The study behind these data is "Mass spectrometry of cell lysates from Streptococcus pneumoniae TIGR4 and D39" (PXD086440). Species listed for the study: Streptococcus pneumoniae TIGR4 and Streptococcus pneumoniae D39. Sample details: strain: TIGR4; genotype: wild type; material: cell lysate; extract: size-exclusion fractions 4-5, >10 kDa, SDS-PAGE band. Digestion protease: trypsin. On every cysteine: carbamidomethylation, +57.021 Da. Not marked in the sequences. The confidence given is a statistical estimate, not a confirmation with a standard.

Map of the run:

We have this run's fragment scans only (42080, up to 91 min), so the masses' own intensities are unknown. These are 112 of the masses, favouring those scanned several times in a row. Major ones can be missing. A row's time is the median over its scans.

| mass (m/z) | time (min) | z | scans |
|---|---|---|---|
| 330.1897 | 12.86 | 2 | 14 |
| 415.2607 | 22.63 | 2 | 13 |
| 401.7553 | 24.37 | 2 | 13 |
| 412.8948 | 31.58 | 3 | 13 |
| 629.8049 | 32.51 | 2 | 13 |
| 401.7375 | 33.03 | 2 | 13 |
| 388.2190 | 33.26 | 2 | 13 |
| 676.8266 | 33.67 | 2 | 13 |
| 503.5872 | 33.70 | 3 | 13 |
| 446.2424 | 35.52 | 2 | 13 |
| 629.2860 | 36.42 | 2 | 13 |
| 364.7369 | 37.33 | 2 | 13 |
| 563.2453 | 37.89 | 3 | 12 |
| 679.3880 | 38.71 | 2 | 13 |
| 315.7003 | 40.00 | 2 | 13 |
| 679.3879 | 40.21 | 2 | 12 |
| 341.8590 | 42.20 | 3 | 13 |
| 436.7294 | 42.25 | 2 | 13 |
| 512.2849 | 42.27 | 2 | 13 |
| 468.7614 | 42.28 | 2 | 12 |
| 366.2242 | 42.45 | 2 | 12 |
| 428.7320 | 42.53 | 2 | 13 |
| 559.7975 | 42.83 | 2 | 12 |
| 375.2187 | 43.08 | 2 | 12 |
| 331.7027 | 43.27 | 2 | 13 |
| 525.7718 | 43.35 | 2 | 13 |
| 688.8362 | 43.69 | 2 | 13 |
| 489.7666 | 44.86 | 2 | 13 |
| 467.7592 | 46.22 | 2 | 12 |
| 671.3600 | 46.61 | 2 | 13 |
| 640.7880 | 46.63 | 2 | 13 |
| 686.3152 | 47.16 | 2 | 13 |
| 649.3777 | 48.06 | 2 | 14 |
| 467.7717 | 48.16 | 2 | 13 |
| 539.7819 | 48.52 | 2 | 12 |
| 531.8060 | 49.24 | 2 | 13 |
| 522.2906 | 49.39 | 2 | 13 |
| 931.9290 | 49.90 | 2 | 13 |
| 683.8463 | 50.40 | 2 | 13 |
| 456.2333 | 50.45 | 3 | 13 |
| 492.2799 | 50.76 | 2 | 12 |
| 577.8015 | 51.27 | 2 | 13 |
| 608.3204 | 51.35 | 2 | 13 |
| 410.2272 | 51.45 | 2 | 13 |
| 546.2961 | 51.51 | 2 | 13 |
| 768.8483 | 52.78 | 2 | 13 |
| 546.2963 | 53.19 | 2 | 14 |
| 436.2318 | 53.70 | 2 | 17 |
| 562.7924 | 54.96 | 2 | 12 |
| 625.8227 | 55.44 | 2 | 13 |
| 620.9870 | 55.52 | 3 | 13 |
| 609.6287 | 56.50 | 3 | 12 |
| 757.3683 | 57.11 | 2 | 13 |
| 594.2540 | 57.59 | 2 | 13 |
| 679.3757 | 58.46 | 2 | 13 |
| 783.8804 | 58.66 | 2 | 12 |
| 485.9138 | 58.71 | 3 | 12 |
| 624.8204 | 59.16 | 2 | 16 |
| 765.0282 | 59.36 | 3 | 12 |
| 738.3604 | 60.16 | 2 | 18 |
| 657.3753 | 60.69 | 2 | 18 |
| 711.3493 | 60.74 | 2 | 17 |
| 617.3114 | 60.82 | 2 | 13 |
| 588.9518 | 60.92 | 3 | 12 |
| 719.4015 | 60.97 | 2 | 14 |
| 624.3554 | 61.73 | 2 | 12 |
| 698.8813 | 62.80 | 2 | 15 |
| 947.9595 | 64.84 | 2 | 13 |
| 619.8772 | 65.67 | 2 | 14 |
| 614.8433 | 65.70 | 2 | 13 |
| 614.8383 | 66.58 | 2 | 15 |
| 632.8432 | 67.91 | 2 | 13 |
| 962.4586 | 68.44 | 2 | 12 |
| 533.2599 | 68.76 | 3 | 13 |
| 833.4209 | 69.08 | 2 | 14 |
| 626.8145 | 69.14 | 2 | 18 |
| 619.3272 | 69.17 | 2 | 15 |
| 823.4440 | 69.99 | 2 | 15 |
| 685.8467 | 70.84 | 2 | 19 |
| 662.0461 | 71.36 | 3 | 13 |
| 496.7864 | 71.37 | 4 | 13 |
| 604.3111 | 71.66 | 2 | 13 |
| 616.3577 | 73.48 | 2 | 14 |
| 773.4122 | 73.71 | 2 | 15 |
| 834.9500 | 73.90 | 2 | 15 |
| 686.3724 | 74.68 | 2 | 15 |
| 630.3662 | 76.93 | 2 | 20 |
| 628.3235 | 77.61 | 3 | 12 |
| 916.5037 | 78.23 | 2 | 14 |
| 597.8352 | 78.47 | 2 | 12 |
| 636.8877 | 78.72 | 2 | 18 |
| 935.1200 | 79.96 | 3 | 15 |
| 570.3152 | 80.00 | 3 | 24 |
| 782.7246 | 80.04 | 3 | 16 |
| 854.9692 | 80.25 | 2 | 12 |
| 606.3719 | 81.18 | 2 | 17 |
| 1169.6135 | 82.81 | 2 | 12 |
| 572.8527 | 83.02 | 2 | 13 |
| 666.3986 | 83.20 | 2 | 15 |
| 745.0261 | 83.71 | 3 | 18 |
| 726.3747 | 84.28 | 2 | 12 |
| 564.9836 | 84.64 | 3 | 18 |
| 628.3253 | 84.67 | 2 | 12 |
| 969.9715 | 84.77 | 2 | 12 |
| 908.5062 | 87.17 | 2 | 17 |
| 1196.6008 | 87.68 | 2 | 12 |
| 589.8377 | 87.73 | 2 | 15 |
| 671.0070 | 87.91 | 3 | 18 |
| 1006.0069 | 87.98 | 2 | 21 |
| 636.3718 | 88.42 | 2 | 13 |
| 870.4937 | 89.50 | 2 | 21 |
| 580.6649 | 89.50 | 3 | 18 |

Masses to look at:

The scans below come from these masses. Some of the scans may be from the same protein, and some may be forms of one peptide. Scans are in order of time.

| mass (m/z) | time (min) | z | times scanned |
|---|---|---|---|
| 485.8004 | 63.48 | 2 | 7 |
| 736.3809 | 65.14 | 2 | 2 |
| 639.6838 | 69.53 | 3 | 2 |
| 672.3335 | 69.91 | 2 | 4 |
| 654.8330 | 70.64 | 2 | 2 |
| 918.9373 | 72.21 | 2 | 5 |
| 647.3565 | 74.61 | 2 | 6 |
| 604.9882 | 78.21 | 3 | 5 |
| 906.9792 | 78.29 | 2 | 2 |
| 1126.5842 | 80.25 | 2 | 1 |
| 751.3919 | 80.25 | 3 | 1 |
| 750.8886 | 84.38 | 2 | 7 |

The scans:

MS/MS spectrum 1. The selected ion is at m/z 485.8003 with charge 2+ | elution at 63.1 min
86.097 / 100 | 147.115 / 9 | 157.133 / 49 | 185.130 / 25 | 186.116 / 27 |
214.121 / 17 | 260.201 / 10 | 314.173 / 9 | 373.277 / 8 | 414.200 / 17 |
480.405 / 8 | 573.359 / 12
Peptide candidates: {"LANVAEIIK": "high"}
Annotation: 147.115 (y1), 260.201 (y2), 373.277 (y3), 573.359 (y5), 185.130 (b2), 157.133 (a2), 214.121 (int(NV)), 314.173 (int(AEI)), 414.200 (int(NVAE)), 86.097 (imm. L/I)

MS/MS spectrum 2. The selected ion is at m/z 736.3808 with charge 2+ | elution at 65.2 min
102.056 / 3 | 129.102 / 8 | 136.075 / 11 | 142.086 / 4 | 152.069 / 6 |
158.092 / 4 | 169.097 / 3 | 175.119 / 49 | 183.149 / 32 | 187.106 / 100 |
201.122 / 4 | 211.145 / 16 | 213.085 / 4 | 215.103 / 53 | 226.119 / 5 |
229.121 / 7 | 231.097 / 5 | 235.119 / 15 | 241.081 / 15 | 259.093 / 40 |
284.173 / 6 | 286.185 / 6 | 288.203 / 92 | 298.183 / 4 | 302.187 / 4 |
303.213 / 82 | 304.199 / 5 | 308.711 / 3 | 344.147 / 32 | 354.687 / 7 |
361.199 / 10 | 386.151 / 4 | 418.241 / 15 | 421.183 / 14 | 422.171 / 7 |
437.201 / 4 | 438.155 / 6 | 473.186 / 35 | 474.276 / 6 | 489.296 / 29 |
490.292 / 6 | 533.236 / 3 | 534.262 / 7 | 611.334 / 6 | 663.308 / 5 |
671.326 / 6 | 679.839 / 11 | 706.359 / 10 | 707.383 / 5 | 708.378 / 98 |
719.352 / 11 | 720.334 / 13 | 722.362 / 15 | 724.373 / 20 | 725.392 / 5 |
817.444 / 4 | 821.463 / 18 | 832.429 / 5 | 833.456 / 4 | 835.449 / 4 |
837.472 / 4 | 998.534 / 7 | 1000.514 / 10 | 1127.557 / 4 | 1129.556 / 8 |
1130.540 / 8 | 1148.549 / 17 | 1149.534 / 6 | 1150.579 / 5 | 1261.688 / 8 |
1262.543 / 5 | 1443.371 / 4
Peptide candidates: {"IPLSNDLDDWRK": "high"}
Annotation: 303.213 (y2), 489.296 (y3), 719.352 (y5), 832.429 (y6), 1148.549 (y9), 679.839 (y11++), 211.145 (b2), 129.102 (y1-H2O), 286.185 (y2-NH3), 1130.540 (y9-H2O), 671.326 (y11-NH3++), 183.149 (a2), 344.147 (int(DLD))

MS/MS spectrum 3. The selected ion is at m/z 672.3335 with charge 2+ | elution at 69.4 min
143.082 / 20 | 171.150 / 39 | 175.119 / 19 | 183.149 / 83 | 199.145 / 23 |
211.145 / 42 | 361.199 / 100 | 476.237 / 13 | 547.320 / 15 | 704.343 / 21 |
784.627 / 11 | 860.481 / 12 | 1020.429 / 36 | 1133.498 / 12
Against scan 2, this peptide measures about 128.09 Da lighter. The peaks in common include scan 2's b2. Shifted by that mass: that scan's y2 to 175.119 (y1 here), y3 to 361.199 (y2 here), y6 to 704.343 (y5 here).
Peptide candidates: {"IPLSNDLDDWR": "high"}
Annotation: 175.119 (y1), 361.199 (y2), 704.343 (y5), 211.145 (b2), 183.149 (a2)

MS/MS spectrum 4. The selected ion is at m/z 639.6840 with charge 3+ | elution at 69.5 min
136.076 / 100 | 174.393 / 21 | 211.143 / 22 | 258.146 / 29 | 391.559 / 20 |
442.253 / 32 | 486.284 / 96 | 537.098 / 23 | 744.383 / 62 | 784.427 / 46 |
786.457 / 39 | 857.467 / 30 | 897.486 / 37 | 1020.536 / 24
Peptide candidates: {"KAEIVNEIYLNGSPLEK": "fairly high"}
Annotation: 486.284 (y4), 744.383 (y7), 857.467 (y8), 1020.536 (y9), 784.427 (b7), 897.486 (b8), 258.146 (y2-H2O), 211.143 (int(PL)), 136.076 (imm. Y)

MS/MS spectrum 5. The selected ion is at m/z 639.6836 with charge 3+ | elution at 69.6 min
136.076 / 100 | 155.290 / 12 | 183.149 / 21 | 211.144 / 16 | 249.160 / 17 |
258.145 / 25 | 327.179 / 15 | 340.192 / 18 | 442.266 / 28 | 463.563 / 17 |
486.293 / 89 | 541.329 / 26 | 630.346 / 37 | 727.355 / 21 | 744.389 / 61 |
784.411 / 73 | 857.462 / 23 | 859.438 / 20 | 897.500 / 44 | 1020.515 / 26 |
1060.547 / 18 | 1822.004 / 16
Same precursor as scan 4 and at about the same time. The peaks in common include scan 4's b7, b8, y4, y7, y8 and y9.
Peptide candidates: {"KAEIVNEIYLNGSPLEK": "high"}
Annotation: 486.293 (y4), 630.346 (y6), 744.389 (y7), 857.462 (y8), 1020.515 (y9), 859.438 (y15++), 442.266 (b4), 541.329 (b5), 784.411 (b7), 897.500 (b8), 1060.547 (b9), 258.145 (y2-H2O), 727.355 (y7-NH3), 183.149 (int(PL-CO)), 211.144 (int(PL)), 136.076 (imm. Y)

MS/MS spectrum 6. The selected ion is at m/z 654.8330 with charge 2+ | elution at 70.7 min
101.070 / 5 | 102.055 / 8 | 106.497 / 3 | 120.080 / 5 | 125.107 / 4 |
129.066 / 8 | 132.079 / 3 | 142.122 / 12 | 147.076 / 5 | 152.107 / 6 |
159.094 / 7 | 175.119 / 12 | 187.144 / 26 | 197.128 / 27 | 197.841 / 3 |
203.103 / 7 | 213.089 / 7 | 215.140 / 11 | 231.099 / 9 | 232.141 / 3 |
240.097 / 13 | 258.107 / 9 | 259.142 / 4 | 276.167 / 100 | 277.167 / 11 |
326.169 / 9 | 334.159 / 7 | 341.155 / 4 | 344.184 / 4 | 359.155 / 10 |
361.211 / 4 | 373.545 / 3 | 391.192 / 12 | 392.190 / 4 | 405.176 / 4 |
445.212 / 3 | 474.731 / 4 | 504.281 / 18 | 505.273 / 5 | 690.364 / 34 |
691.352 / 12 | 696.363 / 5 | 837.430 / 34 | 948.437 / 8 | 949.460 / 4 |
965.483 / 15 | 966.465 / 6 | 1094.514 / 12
Peptide candidates: {"LTEQFWLDTR": "high"}
Annotation: 175.119 (y1), 276.167 (y2), 391.192 (y3), 504.281 (y4), 690.364 (y5), 837.430 (y6), 965.483 (y7), 1094.514 (y8), 215.140 (b2), 344.184 (b3), 259.142 (y2-NH3), 474.731 (y7-NH3++), 197.128 (b2-H2O), 326.169 (b3-H2O), 187.144 (a2), 203.103 (int(TE-CO)), 213.089 (int(TE-H2O)), 231.099 (int(TE)), 240.097 (int(EQ-H2O)), 258.107 (int(EQ)), 334.159 (int(FW)), 359.155 (int(TEQ)), 405.176 (int(EQF)), 101.070 (imm. Q), 102.055 (imm. E), 120.080 (imm. F), 159.094 (imm. W)

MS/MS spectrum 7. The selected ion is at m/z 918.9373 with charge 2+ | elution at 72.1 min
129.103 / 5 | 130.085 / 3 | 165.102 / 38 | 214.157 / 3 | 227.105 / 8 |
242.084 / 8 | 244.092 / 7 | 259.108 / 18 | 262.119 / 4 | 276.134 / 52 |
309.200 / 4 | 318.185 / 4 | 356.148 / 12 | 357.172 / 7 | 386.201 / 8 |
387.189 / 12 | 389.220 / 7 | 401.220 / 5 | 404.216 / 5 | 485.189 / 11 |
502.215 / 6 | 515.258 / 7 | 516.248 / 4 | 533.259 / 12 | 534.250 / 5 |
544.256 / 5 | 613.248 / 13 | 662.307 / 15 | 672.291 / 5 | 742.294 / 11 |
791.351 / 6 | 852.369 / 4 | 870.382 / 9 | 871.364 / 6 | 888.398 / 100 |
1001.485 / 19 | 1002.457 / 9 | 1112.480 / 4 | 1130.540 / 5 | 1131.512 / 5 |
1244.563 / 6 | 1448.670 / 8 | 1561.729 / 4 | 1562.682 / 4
Peptide candidates: {"FQLGFNELPEEEQEK": "high"}
Annotation: 404.216 (y3), 533.259 (y4), 662.307 (y5), 791.351 (y6), 888.398 (y7), 1001.485 (y8), 1130.540 (y9), 1244.563 (y10), 1448.670 (y12), 276.134 (b2), 389.220 (b3), 1561.729 (b13), 129.103 (y1-H2O), 130.085 (y1-NH3), 386.201 (y3-H2O), 387.189 (y3-NH3), 515.258 (y4-H2O), 870.382 (y7-H2O), 871.364 (y7-NH3), 259.108 (b2-NH3), 227.105 (int(PE)), 244.092 (int(NE)), 262.119 (int(FN)), 318.185 (int(LGF)), 356.148 (int(PEE)), 485.189 (int(PEEE)), 613.248 (int(PEEEQ)), 742.294 (int(PEEEQE))

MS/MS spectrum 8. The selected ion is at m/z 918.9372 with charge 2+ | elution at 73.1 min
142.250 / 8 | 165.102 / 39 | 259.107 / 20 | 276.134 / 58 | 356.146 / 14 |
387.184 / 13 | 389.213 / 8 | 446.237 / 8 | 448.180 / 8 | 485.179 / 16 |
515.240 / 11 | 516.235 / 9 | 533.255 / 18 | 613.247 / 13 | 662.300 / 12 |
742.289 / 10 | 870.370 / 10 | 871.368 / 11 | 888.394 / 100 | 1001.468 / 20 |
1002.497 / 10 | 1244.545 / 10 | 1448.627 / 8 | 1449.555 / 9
Same precursor as scan 7. Recurring here: that scan's b2, b3, y4, y5, y7, y8 and y10.
Peptide candidates: {"FQLGFNELPEEEQEK": "high"}
Annotation: 533.255 (y4), 662.300 (y5), 888.394 (y7), 1001.468 (y8), 1244.545 (y10), 1448.627 (y12), 276.134 (b2), 389.213 (b3), 446.237 (b4), 387.184 (y3-NH3), 515.240 (y4-H2O), 516.235 (y4-NH3), 870.370 (y7-H2O), 871.368 (y7-NH3), 259.107 (b2-NH3), 356.146 (int(PEE)), 448.180 (int(GFNE)), 613.247 (int(PEEEQ)), 742.289 (int(PEEEQE))

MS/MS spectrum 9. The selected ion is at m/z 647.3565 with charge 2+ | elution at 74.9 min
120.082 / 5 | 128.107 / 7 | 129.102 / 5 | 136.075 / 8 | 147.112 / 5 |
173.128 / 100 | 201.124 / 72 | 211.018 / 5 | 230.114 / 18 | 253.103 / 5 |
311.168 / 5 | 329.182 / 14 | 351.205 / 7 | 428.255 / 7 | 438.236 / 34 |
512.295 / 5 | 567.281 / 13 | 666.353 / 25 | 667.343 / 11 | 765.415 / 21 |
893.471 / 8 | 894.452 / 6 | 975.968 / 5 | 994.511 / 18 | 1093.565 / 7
Peptide candidates: {"SIVTQVVESGFK": "high"}
Annotation: 147.112 (y1), 351.205 (y3), 438.236 (y4), 567.281 (y5), 666.353 (y6), 765.415 (y7), 893.471 (y8), 994.511 (y9), 201.124 (b2), 129.102 (y1-H2O), 173.128 (a2), 230.114 (int(TQ)), 329.182 (int(VTQ)), 120.082 (imm. F)

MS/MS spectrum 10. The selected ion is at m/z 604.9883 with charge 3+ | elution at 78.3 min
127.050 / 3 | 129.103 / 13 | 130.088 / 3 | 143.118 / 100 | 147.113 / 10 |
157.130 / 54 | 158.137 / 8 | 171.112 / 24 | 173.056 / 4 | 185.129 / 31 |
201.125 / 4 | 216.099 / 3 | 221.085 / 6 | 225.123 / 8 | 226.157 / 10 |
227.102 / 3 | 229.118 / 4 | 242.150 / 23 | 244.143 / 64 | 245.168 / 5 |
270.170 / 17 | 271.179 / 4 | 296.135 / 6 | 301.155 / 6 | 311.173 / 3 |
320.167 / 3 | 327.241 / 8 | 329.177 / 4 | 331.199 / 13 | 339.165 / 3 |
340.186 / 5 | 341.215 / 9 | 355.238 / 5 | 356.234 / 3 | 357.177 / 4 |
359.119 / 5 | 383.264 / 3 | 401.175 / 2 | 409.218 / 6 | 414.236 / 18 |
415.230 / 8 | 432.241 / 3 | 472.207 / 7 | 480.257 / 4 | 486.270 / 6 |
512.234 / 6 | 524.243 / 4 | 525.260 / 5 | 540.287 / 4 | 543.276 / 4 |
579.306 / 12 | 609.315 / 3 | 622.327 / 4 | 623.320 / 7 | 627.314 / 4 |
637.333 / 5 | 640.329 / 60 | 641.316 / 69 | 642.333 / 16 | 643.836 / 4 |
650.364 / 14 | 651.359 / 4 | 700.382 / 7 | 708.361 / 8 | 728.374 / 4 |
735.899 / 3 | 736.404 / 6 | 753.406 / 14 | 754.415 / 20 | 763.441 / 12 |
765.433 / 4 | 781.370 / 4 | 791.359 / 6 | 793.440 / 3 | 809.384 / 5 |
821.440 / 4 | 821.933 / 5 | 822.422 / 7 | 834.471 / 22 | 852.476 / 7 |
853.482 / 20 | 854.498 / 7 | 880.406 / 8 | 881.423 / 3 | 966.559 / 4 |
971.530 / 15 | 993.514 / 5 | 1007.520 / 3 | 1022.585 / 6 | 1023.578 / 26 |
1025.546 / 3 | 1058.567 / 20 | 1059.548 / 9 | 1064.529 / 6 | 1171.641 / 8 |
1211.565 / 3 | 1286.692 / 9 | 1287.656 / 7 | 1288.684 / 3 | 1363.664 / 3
Peptide candidates: {"AVGDALDLSHALAFTSPK": "high"}
Annotation: 147.113 (y1), 331.199 (y3), 432.241 (y4), 579.306 (y5), 763.441 (y7), 834.471 (y8), 971.530 (y9), 486.270 (y9++), 1058.567 (y10), 1171.641 (y11), 1286.692 (y12), 643.836 (y12++), 700.382 (y13++), 735.899 (y14++), 821.933 (y16++), 171.112 (b2), 129.103 (y1-H2O), 130.088 (y1-NH3), 226.157 (y2-H2O), 414.236 (y4-H2O), 143.118 (a2), 296.135 (int(SHA)), 357.177 (int(GDAL)), 409.218 (int(LSHA))

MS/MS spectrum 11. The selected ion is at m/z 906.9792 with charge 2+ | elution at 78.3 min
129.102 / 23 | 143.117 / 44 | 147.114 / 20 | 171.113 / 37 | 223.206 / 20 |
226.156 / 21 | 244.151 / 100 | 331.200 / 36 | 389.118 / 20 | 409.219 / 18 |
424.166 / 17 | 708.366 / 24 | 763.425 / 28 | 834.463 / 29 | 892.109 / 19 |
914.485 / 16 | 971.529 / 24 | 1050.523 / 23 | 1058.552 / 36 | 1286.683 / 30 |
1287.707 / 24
Same neutral mass as scan 10, in a different charge state and at about the same time. Recurring here: that scan's b2, y1, y3, y7, y8, y9, y10 and y12.
Peptide candidates: {"AVGDALDLSHALAFTSPK": "fairly high"}
Annotation: 147.114 (y1), 331.200 (y3), 763.425 (y7), 834.463 (y8), 971.529 (y9), 1058.552 (y10), 1286.683 (y12), 171.113 (b2), 1050.523 (b11), 129.102 (y1-H2O), 226.156 (y2-H2O), 143.117 (a2), 409.219 (int(LSHA))

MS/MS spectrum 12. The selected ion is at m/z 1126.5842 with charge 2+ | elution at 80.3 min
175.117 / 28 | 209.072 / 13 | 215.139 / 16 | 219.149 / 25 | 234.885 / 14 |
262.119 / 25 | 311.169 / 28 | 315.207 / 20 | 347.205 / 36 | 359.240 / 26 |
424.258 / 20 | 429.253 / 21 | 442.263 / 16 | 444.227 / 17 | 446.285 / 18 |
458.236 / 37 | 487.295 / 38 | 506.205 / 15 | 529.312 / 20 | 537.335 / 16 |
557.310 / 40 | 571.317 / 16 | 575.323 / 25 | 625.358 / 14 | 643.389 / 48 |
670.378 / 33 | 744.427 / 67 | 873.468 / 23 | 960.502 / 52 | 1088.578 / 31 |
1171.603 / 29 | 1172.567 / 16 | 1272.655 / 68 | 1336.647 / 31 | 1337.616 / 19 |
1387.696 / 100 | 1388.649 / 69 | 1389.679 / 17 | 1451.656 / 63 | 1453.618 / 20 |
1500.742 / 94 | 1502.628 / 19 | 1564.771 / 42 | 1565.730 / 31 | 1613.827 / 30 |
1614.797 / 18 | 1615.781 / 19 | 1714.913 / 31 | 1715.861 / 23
Peptide candidates: {"VFGGLTLLDTM[Oxidation]QSETGVQALR": "high"}
Annotation: 175.117 (y1), 359.240 (y3), 487.295 (y4), 643.389 (y6), 744.427 (y7), 873.468 (y8), 960.502 (y9), 1088.578 (y10), 1336.647 (y12), 1451.656 (y13), 1564.771 (y14), 575.323 (b6), 1171.603 (y11-CH4SO), 557.310 (b6-H2O), 670.378 (b7-H2O), 219.149 (a2), 262.119 (int(FGG))

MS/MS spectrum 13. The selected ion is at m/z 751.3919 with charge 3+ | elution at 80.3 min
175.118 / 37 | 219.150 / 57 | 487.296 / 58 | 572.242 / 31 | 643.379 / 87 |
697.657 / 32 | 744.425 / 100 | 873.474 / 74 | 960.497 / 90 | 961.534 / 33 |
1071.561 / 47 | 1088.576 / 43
The same neutral mass as scan 12, in a different charge state and at about the same time. The peaks in common include that scan's y1, y4, y6, y7, y8, y9 and y10.
Peptide candidates: {"VFGGLTLLDTM[Oxidation]QSETGVQALR": "fairly high"}
Annotation: 175.118 (y1), 487.296 (y4), 643.379 (y6), 744.425 (y7), 873.474 (y8), 960.497 (y9), 1088.576 (y10), 1071.561 (y10-NH3), 219.150 (a2)

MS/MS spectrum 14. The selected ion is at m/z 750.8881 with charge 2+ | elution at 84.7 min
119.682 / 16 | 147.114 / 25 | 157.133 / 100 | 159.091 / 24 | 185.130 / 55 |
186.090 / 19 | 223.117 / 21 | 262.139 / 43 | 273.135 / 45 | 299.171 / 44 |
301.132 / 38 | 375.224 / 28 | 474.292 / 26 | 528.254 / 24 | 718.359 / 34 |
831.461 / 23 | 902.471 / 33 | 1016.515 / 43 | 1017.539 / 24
Peptide candidates: {"AINWNAIEDVIDK": "high"}
Annotation: 147.114 (y1), 262.139 (y2), 375.224 (y3), 474.292 (y4), 718.359 (y6), 831.461 (y7), 902.471 (y8), 1016.515 (y9), 185.130 (b2), 299.171 (b3), 157.133 (a2), 273.135 (int(NW-CO)), 301.132 (int(NW)), 528.254 (int(INWN)), 159.091 (imm. W)

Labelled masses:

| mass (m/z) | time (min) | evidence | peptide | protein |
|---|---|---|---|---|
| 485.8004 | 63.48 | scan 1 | LANVAEIIK | nrdF |
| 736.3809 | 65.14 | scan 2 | IPLSNDLDDWRK | nrdF |
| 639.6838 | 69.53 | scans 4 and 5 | KAEIVNEIYLNGSPLEK | nrdF |
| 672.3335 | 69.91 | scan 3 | IPLSNDLDDWR | nrdF |
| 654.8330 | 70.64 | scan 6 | LTEQFWLDTR | nrdF |
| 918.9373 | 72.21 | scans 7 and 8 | FQLGFNELPEEEQEK | nrdF |
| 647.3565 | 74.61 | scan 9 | SIVTQVVESGFK | ldh |
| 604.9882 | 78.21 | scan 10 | AVGDALDLSHALAFTSPK | ldh |
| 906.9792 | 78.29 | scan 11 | AVGDALDLSHALAFTSPK | ldh |
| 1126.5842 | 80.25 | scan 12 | VFGGLTLLDTM[Oxidation]QSETGVQALR | nrdF |
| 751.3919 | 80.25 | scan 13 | VFGGLTLLDTM[Oxidation]QSETGVQALR | nrdF |
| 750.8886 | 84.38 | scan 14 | AINWNAIEDVIDK | nrdF |

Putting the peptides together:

- Scans 1, 2, 3, 4, 5, 6, 7, 8, 12, 13 and 14: 8 peptides of Ribonucleoside-diphosphate reductase subunit beta (nrdF, A0A0H2ZQ78). These scans cover residues 7-19, 25-46, 58-78, 133-149, 177-185 and 202-216 of its 320 residues.
- Scans 9, 10 and 11: 2 peptides of L-lactate dehydrogenase (ldh, Q04K99). These scans cover residues 47-64 and 107-118 of its 328 residues.